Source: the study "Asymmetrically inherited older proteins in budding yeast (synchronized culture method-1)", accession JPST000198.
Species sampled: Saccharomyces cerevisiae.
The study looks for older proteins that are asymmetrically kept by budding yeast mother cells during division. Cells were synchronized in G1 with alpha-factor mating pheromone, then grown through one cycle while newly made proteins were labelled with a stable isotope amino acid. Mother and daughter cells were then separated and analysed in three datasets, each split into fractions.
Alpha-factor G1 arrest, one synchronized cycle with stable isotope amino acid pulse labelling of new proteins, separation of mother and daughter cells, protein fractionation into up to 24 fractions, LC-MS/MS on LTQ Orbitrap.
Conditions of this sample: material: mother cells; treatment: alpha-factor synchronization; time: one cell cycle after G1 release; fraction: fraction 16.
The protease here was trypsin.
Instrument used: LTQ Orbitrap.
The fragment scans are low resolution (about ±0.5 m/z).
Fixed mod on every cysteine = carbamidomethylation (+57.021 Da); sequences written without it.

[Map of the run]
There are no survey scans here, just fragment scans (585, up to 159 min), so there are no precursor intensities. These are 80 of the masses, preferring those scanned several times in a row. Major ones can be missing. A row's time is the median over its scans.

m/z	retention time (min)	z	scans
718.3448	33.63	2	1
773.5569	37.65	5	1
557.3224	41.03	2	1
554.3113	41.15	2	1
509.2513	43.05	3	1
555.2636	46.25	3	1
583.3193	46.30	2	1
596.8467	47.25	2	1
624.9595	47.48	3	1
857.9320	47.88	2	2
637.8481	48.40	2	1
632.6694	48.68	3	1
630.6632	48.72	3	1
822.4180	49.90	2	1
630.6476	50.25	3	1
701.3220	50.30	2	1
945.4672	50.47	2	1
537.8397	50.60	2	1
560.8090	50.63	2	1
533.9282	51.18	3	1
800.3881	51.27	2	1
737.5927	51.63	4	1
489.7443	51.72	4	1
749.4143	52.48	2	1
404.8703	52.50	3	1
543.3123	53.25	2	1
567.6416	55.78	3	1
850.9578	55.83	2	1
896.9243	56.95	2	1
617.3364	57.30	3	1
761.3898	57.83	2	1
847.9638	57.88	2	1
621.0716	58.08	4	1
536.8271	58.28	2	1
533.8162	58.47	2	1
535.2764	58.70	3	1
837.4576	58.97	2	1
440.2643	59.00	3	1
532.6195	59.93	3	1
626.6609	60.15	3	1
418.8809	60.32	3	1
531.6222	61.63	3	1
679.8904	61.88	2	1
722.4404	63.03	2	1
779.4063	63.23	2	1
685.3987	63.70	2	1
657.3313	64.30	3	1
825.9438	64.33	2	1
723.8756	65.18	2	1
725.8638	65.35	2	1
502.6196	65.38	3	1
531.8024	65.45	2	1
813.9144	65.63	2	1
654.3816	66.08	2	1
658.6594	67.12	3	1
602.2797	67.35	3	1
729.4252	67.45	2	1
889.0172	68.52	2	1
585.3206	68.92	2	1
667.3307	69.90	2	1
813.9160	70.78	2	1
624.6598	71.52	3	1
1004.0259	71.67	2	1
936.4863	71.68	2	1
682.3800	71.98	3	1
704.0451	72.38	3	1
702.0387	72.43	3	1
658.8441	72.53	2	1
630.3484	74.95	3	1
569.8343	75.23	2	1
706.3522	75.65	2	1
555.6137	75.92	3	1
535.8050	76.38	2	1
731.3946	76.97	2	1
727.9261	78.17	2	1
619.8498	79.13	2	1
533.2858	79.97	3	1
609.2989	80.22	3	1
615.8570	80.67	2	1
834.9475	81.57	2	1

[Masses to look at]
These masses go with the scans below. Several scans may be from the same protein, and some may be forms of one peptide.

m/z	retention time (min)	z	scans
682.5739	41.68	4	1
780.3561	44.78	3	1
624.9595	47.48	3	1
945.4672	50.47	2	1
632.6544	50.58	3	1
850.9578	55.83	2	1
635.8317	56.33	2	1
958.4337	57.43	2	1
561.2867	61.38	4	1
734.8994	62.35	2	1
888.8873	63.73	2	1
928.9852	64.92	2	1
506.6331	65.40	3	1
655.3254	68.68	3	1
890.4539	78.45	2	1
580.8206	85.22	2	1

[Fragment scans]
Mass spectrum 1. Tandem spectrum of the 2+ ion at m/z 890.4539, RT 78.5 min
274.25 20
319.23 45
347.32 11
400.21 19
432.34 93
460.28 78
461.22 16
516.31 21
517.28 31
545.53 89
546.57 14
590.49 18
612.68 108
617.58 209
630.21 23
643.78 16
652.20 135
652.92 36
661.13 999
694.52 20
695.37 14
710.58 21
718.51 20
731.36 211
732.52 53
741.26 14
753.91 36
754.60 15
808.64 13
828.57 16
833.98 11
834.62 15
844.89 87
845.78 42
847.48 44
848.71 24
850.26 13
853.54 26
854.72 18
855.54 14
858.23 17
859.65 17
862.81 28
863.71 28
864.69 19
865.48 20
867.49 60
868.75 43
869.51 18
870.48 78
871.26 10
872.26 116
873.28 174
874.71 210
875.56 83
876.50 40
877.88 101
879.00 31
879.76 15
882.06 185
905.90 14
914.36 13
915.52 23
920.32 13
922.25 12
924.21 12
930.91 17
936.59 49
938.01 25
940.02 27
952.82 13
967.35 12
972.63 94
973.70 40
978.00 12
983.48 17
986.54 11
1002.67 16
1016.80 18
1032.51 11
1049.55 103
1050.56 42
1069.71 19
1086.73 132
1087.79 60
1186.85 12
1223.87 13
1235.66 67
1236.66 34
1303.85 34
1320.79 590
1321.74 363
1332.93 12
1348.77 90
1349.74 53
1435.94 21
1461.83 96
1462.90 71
Labelled peaks:
- 319.23: y3 +SGR
- 432.34: y4 +I
- 545.53: y5 +I
- 972.63: y8 +QIW
- 1086.73: y9 +N
- 612.68: y10(2+) +H
- 1320.79: y11 +P
- 661.13: y11(2+)
- 1435.94: y12 +D
- 753.91: y13(2+) +A
- 460.28: b4
- 936.59: b8
- 1049.55: b9 +I
- 1235.66: b10 +W
- 1348.77: b11 +I
- 1461.83: b12 +I
- 1303.85: y11-17
- 652.20: y11-18(2+)
- 731.36: y6 or b12(2+)
- 461.22: b4 13C
- 546.57: y5 13C
- 973.70: y8 13C
- 1050.56: b9 13C
- 1087.79: y9 13C
- 1236.66: b10 13C
- 1321.74: y11 13C
- 1349.74: b11 13C
- 1462.90: b12 13C
Potential peptides:
- LCADPHNQIWIISGR | firm
Source protein: Trehalose-phosphatase (TPS2, P31688)

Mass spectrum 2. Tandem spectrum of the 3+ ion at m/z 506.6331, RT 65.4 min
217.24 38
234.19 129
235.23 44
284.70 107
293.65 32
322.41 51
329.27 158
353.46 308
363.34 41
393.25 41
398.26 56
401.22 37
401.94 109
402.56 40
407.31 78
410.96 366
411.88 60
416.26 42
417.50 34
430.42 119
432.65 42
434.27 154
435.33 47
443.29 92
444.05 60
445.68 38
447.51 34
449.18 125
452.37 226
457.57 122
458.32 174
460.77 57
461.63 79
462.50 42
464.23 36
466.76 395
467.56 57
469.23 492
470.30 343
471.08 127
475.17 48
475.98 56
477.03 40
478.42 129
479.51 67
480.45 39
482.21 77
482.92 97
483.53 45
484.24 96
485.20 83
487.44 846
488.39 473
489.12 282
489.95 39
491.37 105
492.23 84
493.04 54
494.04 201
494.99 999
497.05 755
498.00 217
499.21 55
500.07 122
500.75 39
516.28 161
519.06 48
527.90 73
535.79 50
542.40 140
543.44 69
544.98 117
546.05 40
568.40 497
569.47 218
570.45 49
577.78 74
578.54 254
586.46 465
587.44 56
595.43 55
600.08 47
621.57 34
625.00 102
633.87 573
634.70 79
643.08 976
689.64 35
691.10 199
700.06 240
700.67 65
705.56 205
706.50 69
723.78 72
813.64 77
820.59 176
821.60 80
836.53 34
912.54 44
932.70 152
Labelled peaks:
- 363.34: y3 +LPK[Label:13C(6)]
- 434.27: y4 +A
- 568.40: y5 +K[Label:13C(6)]
- 284.70: y5(2+)
- 329.27: b3 +EQA
- 578.54: b10(2+)
- 466.76: b8-18(2+)
- 435.33: y4 13C
- 569.47: y5 13C
Potential peptides:
- EQAQK[Label:13C(6)]MVEK[Label:13C(6)]ALPK[Label:13C(6)] | fair
Source protein: Cytosolic neutral trehalase (NTH1, P32356), if the peptide is right

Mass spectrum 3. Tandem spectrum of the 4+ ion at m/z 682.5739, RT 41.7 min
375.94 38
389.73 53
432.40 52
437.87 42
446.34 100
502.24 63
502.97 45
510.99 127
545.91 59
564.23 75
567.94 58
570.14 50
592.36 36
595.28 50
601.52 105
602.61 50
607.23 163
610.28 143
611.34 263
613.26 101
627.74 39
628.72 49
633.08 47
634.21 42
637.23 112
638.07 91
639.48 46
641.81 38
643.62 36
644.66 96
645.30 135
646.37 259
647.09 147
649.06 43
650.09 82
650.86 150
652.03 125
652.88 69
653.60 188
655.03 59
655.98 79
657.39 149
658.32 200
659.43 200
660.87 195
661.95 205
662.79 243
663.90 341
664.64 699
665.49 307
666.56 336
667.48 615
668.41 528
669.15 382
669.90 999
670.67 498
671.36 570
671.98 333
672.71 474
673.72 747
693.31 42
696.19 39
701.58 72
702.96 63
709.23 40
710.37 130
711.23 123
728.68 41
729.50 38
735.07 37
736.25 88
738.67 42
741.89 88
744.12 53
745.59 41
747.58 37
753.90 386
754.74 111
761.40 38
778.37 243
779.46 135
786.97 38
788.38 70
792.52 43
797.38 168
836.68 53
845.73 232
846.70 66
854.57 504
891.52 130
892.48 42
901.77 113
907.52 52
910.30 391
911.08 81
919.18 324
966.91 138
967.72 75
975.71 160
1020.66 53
Labelled peaks:
- 653.60: y12(2+)
- 710.37: y13(2+) +N
- 753.90: y14(2+) +S
- 797.38: y15(2+) +S
- 854.57: y16(2+) +N
- 919.18: y17(2+) +E
- 613.26: y17(3+)
- 975.71: y18(2+) +I
- 778.37: b7
- 891.52: b8 +I
- 446.34: b8(2+)
- 1020.66: b9 +E
- 510.99: b9(2+)
- 611.34: b11(2+) +NS
- 779.46: b7 13C
- 892.48: b8 13C
Potential peptides:
- VNHSNLLIENSSNNTSSQHNTSSSR | firm
Source protein: Suppressor of mar1-1 protein (SUM1, P46676)

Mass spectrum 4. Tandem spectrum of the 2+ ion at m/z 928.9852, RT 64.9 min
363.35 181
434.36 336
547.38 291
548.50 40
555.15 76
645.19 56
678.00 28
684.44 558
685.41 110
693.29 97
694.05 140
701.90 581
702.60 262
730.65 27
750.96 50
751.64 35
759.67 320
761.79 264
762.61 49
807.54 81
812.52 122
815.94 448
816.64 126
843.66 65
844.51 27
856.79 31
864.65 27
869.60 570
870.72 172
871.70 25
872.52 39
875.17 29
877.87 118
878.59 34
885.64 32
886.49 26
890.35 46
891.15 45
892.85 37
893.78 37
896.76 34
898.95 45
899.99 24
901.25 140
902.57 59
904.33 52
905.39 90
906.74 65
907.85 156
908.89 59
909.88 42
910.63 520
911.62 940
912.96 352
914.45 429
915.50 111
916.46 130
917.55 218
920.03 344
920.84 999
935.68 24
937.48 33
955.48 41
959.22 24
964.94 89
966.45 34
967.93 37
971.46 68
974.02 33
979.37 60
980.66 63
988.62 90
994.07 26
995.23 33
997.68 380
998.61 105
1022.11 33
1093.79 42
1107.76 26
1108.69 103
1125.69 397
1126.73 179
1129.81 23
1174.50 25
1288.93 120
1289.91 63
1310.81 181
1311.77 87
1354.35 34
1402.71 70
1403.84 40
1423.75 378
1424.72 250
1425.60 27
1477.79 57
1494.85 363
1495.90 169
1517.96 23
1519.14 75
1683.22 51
Labelled peaks:
- 363.35: y3 +STR
- 434.36: y4 +A
- 547.38: y5 +L
- 684.44: y6 +H
- 812.52: y7 +Q
- 869.60: y8 +G
- 997.68: y9 +Q
- 1125.69: y10 +Q
- 1288.93: y11 +Y
- 1402.71: y12 +N
- 701.90: y12(2+)
- 1517.96: y13 +D
- 759.67: y13(2+)
- 815.94: y14(2+) +L
- 872.52: y15(2+) +L
- 988.62: b8
- 1310.81: b11 +GQH
- 1423.75: b12 +L
- 1494.85: b13 +A
- 980.66: y9-17
- 1107.76: y10-18
- 1108.69: y10-17
- 843.66: b7-17
- 1477.79: b13-17
- 920.03: prec-18(2+)
- 548.50: y5 13C
- 685.41: y6 13C
- 844.51: b7-17 13C
- 870.72: y8 13C
- 998.61: y9 13C
- 1126.73: y10 13C
- 1289.91: y11 13C
- 1311.77: b11 13C
- 1403.84: y12 13C
- 1424.72: b12 13C
- 1495.90: b13 13C
Potential peptides:
- LLLDNYQQGQHLASTR | firm
Source protein: DNA repair/transcription protein MET18/MMS19 (MET18, P40469)

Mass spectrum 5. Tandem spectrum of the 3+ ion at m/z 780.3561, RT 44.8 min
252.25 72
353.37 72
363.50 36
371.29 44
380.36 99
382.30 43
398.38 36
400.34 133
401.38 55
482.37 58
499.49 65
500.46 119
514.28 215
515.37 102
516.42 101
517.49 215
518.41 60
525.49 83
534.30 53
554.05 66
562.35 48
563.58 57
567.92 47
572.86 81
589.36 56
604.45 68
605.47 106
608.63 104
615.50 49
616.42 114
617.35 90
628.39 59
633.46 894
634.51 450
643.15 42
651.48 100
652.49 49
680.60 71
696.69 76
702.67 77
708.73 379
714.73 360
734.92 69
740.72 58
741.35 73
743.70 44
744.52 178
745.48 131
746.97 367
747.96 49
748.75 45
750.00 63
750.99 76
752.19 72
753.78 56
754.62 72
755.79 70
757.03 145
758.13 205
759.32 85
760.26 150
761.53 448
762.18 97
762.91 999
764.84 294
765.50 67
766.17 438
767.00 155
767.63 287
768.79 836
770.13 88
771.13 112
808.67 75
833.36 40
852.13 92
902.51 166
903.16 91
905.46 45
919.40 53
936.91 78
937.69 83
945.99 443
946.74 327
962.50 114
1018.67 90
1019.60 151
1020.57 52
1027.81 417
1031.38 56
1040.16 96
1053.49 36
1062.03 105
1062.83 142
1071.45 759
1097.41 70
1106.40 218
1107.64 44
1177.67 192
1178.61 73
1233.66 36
Labelled peaks:
- 398.38: y3 +HNK
- 628.39: y5 +TE
- 905.46: y7 +NY
- 962.50: y8 +G
- 1019.60: y9 +G
- 1106.40: y10 +S
- 1177.67: y11 +A
- 589.36: y11(2+)
- 696.69: y13(2+) +TI
- 764.84: y14(2+) +H
- 808.67: y15(2+) +S
- 852.13: y16(2+) +S
- 902.51: y17(2+) +T
- 945.99: y18(2+) +S
- 1027.81: y19(2+) +Y
- 1071.45: y20(2+) +S
- 714.73: y20(3+)
- 746.97: y21(3+) +P
- 525.49: b10(2+)
- 1233.66: b12 +IA
- 1040.16: b20(2+)
- 380.36: y3-18
- 1018.67: y19-18(2+)
- 572.86: b11-18(2+)
- 608.63: b12-18(2+)
- 766.17: b16-18(2+)
- 1020.57: y9 13C
- 1178.61: y11 13C
Potential peptides:
- TPSYSTSSHTIASGGNYTEHNK | firm
Source protein: Vacuolar zinc transporter COT1 (COT1, P32798)

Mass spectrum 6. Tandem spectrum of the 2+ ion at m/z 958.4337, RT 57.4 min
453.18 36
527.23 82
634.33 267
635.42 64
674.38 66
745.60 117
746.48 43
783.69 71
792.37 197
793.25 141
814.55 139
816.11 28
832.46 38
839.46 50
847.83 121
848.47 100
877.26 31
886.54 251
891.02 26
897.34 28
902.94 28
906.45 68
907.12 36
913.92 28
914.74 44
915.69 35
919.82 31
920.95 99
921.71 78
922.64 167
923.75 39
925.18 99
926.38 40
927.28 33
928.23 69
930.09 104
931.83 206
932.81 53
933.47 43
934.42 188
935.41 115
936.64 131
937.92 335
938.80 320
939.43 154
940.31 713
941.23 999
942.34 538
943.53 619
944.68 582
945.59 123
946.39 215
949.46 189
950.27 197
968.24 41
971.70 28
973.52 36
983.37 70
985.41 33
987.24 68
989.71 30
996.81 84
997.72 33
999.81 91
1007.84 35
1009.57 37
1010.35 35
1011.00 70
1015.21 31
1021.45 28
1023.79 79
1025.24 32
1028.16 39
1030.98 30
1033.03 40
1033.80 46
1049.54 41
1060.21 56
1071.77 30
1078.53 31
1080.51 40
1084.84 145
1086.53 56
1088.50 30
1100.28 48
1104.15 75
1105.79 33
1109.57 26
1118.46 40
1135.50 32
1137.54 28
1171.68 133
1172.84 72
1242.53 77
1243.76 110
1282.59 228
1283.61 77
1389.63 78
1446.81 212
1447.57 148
Labelled peaks:
- 634.33: y6
- 1084.84: y10
- 1171.68: y11 +S
- 1389.63: y13 +FA
- 1446.81: y14 +G
- 930.09: y17(2+) +FQH
- 527.23: b5
- 674.38: b6 +F
- 745.60: b7 +A
- 832.46: b8 +S
- 1282.59: b12
- 453.18: b4-17
- 814.55: b8-18
- 949.46: prec-18(2+)
- 635.42: y6 13C
- 746.48: b7 13C
- 1172.84: y11 13C
- 1283.61: b12 13C
Potential peptides:
- GFQHGFASSTFDNGTSQK | firm
Source protein: U3 small nucleolar RNA-associated protein 8 (UTP8, P53276)

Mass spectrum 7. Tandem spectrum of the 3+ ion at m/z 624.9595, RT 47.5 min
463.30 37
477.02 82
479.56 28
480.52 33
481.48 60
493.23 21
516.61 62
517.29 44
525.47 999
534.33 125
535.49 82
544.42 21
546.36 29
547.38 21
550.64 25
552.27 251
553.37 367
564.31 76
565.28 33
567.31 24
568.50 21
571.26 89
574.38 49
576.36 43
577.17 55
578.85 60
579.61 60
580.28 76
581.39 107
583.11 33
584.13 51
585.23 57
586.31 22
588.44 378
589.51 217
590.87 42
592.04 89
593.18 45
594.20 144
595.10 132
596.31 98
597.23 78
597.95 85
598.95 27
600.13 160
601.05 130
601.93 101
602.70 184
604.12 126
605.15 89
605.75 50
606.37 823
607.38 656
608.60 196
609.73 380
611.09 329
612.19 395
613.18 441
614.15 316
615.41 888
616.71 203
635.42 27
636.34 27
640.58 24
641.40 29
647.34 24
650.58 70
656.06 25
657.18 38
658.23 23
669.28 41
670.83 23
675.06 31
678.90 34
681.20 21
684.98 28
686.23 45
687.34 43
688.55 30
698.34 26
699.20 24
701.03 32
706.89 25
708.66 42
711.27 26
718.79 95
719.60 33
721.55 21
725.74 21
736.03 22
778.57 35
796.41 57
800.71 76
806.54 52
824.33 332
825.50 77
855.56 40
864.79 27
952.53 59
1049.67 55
Labelled peaks:
- 534.33: y5
- 952.53: y9
- 477.02: y9(2+)
- 525.47: y10(2+) +P
- 594.20: y11(2+) +H
- 718.79: y13(2+) +HL
- 824.33: b7
- 825.50: b7 13C
Potential peptides:
- SGEYHLHPPGYTTNGSR | firm
Source protein: Meiotic sister-chromatid recombination protein 3 (MSC3, Q05812)

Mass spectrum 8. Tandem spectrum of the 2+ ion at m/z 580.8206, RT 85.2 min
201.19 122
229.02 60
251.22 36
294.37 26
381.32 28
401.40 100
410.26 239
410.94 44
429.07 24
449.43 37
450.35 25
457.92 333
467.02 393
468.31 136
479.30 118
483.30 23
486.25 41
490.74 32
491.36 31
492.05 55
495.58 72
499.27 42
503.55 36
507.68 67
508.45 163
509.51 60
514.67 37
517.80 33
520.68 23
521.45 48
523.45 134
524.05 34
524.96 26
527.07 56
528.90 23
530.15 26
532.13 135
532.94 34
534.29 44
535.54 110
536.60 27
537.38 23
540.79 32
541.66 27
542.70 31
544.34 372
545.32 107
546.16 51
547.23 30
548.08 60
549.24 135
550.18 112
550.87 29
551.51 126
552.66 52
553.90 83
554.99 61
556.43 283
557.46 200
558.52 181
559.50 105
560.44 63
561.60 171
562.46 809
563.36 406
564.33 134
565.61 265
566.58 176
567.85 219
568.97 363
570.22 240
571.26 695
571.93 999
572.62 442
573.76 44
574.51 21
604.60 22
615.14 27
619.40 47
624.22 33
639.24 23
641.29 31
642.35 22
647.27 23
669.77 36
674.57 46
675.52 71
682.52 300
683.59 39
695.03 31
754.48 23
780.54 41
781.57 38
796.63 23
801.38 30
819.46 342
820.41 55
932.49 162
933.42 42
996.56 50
Labelled peaks:
- 381.32: y3 +SFK
- 468.31: y4 +S
- 682.52: y6 +TI
- 819.46: y7 +H
- 410.26: y7(2+)
- 932.49: y8 +L
- 467.02: y8(2+)
- 523.45: y9(2+) +I
- 229.02: b2 +DI
- 479.30: b4 +LH
- 780.54: b7 +TIS
- 401.40: y7-18(2+)
- 996.56: b9-18
- 201.19: a2
- 571.93: prec-18(2+)
- 683.59: y6 13C
- 820.41: y7 13C
- 933.42: y8 13C
Potential peptides:
- DILHTISSFK | firm
Source protein: mRNA-binding protein PUF2 (PUF2, Q12221)

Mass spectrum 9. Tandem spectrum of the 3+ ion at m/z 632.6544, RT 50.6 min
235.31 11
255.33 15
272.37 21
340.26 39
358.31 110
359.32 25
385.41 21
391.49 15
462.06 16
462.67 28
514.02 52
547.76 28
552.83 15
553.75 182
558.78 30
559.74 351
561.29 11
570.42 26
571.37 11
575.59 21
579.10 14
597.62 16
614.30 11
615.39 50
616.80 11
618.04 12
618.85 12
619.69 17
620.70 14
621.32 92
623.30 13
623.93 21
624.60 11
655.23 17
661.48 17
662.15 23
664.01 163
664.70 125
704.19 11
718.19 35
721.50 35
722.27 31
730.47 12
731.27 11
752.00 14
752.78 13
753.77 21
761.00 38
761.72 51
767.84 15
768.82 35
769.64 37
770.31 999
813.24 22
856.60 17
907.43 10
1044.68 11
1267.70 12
Labelled peaks:
- 462.67: y4
- 575.59: y5 +I
- 769.64: y7 +HG
- 385.41: y7(2+)
- 664.01: y13(2+)
- 721.50: y14(2+) +D
- 770.31: y15(2+) +P
- 559.74: y16(3+) +H
- 358.31: b3 +YGH
- 570.42: b5 +PD
- 718.19: b14(2+)
- 753.77: b15(2+) +A
- 340.26: b3-18
- 623.93: b12-18(2+)
- 553.75: y16-18(3+) or y16-17(3+)
- 359.32: b3 13C
- 571.37: b5 13C
Potential peptides:
- YGHPDGPQSTSHGIALPR[Label:13C(6)] | firm
Source protein: Protein translocation protein SEC63 (SEC63, P14906)

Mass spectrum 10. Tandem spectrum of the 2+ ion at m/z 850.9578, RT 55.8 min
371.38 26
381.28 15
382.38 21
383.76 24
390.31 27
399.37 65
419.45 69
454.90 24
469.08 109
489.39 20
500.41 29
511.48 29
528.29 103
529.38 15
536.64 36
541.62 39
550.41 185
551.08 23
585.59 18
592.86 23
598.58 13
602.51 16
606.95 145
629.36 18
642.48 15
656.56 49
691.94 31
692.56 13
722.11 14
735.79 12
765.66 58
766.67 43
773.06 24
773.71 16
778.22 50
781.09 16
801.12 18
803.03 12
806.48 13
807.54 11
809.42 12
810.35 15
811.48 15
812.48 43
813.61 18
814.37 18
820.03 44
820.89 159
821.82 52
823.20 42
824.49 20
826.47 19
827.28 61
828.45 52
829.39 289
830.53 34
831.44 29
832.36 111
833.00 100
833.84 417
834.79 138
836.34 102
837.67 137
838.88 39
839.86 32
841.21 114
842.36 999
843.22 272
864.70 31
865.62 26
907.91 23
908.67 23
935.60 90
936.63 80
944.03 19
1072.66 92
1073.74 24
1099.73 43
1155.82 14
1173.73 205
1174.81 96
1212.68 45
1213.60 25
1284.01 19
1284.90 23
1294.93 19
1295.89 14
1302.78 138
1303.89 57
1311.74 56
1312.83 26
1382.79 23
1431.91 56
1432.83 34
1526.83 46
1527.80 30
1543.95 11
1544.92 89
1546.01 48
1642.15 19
Labelled peaks:
- 390.31: y4
- 489.39: y5 +V
- 765.66: y7 +YL
- 864.70: y8 +V
- 935.60: y9 +A
- 1072.66: y10 +H
- 1173.73: y11 +T
- 1302.78: y12 +E
- 1431.91: y13 +E
- 1544.92: y14 +L
- 773.06: y14(2+)
- 399.37: b3 +RLE
- 528.29: b4 +E
- 837.67: b7 +THA
- 469.08: b8(2+) +V
- 1099.73: b9 +Y
- 550.41: b9(2+)
- 1212.68: b10 +L
- 606.95: b10(2+)
- 1311.74: b11 +V
- 1382.79: b12 +A
- 382.38: b3-17
- 511.48: b4-17
- 371.38: a3
- 500.41: a4
- 842.36: prec-18(2+)
- 529.38: b4 13C
- 1073.74: y10 13C
- 1174.81: y11 13C
- 1213.60: b10 13C
- 1303.89: y12 13C
- 1312.83: b11 13C
- 1432.83: y13 13C
- 1546.01: y14 13C
Potential peptides:
- RLEETHAVYLVASGR | firm
Source protein: Aspartate aminotransferase, cytoplasmic (AAT2, P23542)

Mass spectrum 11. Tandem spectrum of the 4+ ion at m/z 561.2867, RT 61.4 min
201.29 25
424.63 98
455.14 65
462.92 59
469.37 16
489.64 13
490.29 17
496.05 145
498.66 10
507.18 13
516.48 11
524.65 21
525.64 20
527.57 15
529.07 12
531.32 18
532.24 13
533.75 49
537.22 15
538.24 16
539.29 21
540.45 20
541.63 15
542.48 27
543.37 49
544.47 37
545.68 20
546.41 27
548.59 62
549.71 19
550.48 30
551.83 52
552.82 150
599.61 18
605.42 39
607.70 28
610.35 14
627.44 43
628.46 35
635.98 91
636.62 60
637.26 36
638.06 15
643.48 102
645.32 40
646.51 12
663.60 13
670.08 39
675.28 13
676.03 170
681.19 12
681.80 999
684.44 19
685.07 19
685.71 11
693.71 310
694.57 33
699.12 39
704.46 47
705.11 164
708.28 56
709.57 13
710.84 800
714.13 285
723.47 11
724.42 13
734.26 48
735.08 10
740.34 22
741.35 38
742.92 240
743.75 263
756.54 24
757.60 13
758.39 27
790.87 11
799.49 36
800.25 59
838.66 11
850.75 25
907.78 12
Labelled peaks:
- 756.54: y6
- 635.98: y11(2+)
- 424.63: y11(3+)
- 693.71: y12(2+) +D
- 742.92: y13(2+) +V
- 496.05: y13(3+)
- 799.49: y14(2+) +I
- 643.48: y17(3+) +NNT
- 681.80: y18(3+) +D
- 710.84: y19(3+) +S
- 201.29: b2 +LS
- 645.32: b6
- 758.39: b7 +I
- 743.75: b14(2+)
- 740.34: b7-18
- 741.35: b7-17
- 646.51: b6 13C
- 757.60: y6 13C
Potential peptides:
- LSDNNTIVDGSNQKPHFSIR | firm
Source protein: Midasin (MDN1, Q12019)

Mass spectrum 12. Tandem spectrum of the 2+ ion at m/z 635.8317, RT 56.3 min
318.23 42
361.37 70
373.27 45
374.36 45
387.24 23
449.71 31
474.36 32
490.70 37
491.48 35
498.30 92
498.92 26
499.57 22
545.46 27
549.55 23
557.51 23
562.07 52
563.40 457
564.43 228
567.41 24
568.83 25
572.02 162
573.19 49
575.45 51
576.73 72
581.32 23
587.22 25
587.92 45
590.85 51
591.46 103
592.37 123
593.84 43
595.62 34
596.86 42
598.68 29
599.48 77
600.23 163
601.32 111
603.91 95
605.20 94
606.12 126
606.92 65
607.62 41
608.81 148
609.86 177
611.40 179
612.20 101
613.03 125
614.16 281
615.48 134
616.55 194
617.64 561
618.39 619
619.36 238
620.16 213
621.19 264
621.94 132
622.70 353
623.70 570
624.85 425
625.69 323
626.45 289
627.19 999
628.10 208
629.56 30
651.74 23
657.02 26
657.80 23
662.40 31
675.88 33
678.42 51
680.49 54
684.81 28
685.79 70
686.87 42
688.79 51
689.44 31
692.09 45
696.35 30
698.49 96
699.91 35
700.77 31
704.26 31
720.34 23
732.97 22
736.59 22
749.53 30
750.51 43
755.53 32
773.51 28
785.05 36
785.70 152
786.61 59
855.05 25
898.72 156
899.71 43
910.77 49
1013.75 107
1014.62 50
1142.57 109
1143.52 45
Labelled peaks:
- 361.37: y2 +WR
- 498.30: y3 +H
- 611.40: y4 +I
- 698.49: y5 +S
- 785.70: y6 +S
- 898.72: y7 +L
- 1013.75: y8 +D
- 1142.57: y9 +E
- 572.02: y9(2+)
- 373.27: b3 +KED
- 773.51: b7
- 910.77: b8 +H
- 680.49: y5-18
- 755.53: b7-18
- 627.19: prec-18(2+)
- 786.61: y6 13C
- 899.71: y7 13C
- 1014.62: y8 13C
- 1143.52: y9 13C
Potential peptides:
- KEDLSSIHWR | firm
Source protein: Oxysterol-binding protein homolog 4 (KES1, P35844)

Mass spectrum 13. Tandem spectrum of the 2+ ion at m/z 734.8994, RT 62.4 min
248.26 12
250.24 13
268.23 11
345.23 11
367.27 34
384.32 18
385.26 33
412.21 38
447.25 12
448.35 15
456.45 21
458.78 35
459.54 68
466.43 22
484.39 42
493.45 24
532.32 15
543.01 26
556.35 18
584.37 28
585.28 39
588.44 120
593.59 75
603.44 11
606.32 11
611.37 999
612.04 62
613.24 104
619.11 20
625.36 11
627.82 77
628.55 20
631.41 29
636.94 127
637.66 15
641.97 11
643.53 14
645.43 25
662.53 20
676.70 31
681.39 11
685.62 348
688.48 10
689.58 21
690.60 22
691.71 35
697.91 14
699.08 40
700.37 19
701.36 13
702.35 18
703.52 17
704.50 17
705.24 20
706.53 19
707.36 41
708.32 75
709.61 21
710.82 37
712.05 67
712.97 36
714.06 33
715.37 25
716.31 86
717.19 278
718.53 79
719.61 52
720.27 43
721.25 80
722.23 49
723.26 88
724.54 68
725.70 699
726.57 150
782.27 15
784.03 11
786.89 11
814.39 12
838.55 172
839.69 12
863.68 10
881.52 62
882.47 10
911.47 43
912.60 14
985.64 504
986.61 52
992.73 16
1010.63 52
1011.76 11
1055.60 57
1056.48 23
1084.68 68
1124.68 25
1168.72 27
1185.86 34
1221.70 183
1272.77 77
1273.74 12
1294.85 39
Labelled peaks:
- 588.44: y5
- 838.55: y7 +IH
- 985.64: y8 +F
- 493.45: y8(2+)
- 1084.68: y9 +V
- 543.01: y9(2+)
- 1185.86: y10 +T
- 1272.77: y11 +S
- 636.94: y11(2+)
- 685.62: y12(2+) +P
- 385.26: b4
- 484.39: b5 +V
- 631.41: b6 +F
- 881.52: b8 +IH
- 1010.63: b9 +E
- 1124.68: b10 +N
- 1294.85: b12 +GI
- 707.36: y6-18
- 1168.72: y10-17
- 367.27: b4-18
- 466.43: b5-18
- 456.45: a5
- 839.69: y7 13C
- 882.47: b8 13C
- 986.61: y8 13C
- 1011.76: b9 13C
- 1273.74: y11 13C
Potential peptides:
- VPSTVFIHENGIR | firm
Source protein: FACT complex subunit SPT16 (SPT16, P32558)

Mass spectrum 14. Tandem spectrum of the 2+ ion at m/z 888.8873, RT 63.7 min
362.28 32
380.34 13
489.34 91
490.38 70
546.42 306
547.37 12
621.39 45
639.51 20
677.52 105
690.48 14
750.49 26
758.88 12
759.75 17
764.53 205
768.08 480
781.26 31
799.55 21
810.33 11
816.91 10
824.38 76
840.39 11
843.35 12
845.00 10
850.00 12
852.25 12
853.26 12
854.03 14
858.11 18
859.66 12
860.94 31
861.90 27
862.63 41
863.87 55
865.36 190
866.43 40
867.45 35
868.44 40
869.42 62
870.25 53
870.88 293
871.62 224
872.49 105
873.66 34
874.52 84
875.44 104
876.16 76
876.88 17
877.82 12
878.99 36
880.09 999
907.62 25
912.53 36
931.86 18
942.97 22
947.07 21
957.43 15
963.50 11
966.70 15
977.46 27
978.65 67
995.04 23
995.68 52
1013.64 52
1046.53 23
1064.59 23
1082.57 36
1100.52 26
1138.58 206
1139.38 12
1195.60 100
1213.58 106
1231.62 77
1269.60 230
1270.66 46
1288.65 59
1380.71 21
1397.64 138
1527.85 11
Labelled peaks:
- 489.34: y4
- 546.42: y5 +G
- 677.52: y6 +M
- 764.53: y7 +S
- 865.36: y8 +T
- 978.65: y9 +L
- 1138.58: y10 +C
- 1269.60: y11 +M
- 1397.64: y12 +Q
- 768.08: y13(2+) +H
- 824.38: y14(2+) +L
- 799.55: b6
- 912.53: b7 +L
- 1013.64: b8 +T
- 1100.52: b9 +S
- 1231.62: b10 +M
- 1288.65: b11 +G
- 1380.71: y12-17
- 362.28: b3-18
- 621.39: b5-18
- 995.68: b8-18
- 1082.57: b9-18
- 1213.58: b10-18
- 880.09: prec-18(2+)
- 547.37: y5 13C
- 866.43: y8 13C
Potential peptides:
- ELHQMCLTSMGPCGR | firm
Source protein: T-complex protein 1 subunit theta (CCT8, P47079)

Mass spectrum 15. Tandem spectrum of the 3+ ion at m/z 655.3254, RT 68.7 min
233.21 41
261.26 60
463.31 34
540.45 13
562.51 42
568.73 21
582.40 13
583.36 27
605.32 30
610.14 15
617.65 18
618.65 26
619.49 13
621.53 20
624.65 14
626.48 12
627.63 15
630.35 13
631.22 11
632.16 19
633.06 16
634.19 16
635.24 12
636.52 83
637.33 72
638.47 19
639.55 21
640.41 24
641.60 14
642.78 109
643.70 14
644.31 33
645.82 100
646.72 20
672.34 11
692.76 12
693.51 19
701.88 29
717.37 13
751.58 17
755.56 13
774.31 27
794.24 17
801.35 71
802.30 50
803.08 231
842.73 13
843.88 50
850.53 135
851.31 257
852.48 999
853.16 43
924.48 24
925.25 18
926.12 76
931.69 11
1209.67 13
Labelled peaks: none made
Potential peptides: unassigned

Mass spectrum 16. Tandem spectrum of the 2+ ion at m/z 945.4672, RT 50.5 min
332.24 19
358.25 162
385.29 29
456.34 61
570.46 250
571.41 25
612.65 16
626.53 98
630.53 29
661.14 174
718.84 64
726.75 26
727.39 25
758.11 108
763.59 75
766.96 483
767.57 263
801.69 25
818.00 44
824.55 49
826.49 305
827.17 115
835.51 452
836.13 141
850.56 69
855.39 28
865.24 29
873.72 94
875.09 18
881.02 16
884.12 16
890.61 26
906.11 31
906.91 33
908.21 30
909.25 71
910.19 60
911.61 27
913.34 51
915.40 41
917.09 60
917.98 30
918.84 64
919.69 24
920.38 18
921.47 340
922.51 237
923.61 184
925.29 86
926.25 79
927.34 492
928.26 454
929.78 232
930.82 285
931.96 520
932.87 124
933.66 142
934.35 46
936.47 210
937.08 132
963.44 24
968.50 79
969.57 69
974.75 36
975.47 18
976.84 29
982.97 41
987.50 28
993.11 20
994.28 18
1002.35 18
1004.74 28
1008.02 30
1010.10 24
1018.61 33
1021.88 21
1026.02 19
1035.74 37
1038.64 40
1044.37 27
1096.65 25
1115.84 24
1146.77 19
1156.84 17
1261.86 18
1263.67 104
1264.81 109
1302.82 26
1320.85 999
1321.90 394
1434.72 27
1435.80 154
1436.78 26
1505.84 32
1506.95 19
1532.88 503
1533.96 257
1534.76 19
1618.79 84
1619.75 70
Relative to scan 9, the neutral mass is about 6.02 Da lighter. The peaks in common include scan 9's b3 and b5. Moved by the same mass, divided by the ion's charge: scan 9's y4 to 456.34, y7 to 763.59, y13(2+) to 661.14, y15(2+) to 766.96.
Labelled peaks:
- 385.29: y3 +LPR
- 456.34: y4 +A
- 626.53: y6 +GI
- 763.59: y7 +H
- 850.56: y8 +S
- 1038.64: y10 +ST
- 1263.67: y12 +PQ
- 1320.85: y13 +G
- 661.14: y13(2+)
- 1435.80: y14 +D
- 1532.88: y15 +P
- 766.96: y15(2+)
- 358.25: b3 +YGH
- 570.46: b5 +PD
- 1264.81: b12
- 1434.72: b14 +GI
- 1505.84: b15 +A
- 1618.79: b16 +L
- 933.66: y9-18
- 1302.82: y13-18
- 758.11: y15-18(2+)
- 826.49: y16-18(2+)
- 921.47: b9-18
- 824.55: a8
- 911.61: a9
- 835.51: y16(2+) or b8-17
- 936.47: prec-18(2+)
- 571.41: b5 13C
- 1321.90: y13 13C
- 1436.78: y14 13C
- 1506.95: b15 13C
- 1533.96: y15 13C
- 1619.75: b16 13C
Potential peptides:
- YGHPDGPQSTSHGIALPR | firm
Source protein: Protein translocation protein SEC63 (SEC63, P14906)

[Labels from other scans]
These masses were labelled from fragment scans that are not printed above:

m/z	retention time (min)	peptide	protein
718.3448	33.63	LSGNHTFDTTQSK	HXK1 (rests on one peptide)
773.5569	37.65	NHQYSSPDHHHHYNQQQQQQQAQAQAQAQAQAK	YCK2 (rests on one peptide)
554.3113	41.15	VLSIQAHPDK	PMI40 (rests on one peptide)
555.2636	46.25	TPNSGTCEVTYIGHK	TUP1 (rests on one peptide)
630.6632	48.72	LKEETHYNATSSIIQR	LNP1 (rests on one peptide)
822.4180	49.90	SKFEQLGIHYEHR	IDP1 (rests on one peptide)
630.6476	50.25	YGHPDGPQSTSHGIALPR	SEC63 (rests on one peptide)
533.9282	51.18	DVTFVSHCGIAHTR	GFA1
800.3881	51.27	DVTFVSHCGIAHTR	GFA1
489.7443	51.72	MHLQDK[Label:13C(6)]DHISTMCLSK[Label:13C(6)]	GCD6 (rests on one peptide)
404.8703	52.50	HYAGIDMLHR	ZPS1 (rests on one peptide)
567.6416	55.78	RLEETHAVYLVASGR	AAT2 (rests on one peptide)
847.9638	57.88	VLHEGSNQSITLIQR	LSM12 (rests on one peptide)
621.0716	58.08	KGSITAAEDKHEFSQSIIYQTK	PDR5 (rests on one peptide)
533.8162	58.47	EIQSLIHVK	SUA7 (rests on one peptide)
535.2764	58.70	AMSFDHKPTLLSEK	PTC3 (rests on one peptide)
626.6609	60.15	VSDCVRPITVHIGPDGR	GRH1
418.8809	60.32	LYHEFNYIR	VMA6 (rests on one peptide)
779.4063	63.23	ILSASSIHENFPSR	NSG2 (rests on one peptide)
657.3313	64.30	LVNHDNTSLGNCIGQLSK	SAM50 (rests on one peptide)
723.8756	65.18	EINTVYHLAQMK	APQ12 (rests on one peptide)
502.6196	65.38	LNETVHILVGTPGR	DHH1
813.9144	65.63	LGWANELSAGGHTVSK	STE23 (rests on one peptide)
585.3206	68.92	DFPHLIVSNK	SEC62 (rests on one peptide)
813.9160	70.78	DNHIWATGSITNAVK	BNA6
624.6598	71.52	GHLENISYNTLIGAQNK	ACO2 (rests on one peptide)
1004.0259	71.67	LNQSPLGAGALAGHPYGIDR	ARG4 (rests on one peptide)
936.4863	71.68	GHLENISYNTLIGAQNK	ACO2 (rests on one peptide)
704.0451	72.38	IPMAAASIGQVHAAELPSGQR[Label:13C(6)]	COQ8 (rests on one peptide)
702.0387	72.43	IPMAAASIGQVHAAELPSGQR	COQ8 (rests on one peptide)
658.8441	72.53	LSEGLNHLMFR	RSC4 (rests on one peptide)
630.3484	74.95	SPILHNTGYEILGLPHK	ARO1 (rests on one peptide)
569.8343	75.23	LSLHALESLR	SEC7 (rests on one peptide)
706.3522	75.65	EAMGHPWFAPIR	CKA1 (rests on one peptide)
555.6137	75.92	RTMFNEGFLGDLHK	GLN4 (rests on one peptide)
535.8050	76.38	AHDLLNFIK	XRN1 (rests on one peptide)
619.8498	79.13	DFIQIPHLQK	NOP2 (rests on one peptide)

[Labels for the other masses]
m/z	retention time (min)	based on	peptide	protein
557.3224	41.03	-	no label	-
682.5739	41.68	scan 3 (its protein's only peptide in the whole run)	VNHSNLLIENSSNNTSSQHNTSSSR	SUM1 (rests on one peptide)
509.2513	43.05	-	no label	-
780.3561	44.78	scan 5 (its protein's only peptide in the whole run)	TPSYSTSSHTIASGGNYTEHNK	COT1 (rests on one peptide)
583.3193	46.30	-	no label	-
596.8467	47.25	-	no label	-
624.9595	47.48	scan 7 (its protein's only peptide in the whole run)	SGEYHLHPPGYTTNGSR	MSC3 (rests on one peptide)
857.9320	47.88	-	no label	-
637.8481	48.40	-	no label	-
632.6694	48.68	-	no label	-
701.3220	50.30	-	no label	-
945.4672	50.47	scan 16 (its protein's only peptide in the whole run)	YGHPDGPQSTSHGIALPR	SEC63 (rests on one peptide)
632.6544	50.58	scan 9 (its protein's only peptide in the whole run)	YGHPDGPQSTSHGIALPR[Label:13C(6)]	SEC63 (rests on one peptide)
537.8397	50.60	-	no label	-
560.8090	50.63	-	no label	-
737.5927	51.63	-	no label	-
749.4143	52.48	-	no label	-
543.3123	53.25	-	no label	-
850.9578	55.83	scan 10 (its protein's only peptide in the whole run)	RLEETHAVYLVASGR	AAT2 (rests on one peptide)
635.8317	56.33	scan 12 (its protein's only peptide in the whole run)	KEDLSSIHWR	KES1 (rests on one peptide)
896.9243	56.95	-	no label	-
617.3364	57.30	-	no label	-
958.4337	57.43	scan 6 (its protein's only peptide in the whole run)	GFQHGFASSTFDNGTSQK	UTP8 (rests on one peptide)
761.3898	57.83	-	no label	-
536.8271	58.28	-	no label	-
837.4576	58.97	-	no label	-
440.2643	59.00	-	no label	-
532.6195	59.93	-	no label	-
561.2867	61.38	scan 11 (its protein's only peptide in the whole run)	LSDNNTIVDGSNQKPHFSIR	MDN1 (rests on one peptide)
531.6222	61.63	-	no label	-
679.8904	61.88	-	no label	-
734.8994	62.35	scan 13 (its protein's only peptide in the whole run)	VPSTVFIHENGIR	SPT16 (rests on one peptide)
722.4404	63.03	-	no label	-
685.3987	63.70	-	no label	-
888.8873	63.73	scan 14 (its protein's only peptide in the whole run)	ELHQMCLTSMGPCGR	CCT8 (rests on one peptide)
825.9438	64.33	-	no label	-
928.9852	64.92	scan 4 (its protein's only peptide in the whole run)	LLLDNYQQGQHLASTR	MET18 (rests on one peptide)
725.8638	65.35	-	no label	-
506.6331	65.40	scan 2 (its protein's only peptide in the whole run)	EQAQK[Label:13C(6)]MVEK[Label:13C(6)]ALPK[Label:13C(6)] (uncertain)	NTH1, if the peptide is right (rests on one peptide)
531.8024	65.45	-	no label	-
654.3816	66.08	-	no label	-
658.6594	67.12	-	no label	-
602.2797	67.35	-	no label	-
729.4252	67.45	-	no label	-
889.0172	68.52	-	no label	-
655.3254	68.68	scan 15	no label	-
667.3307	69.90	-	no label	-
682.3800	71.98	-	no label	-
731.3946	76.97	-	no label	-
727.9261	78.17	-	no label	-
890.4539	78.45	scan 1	LCADPHNQIWIISGR	TPS2
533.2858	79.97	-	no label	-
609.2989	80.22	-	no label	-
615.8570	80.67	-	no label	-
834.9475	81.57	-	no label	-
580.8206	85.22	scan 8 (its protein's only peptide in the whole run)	DILHTISSFK	PUF2 (rests on one peptide)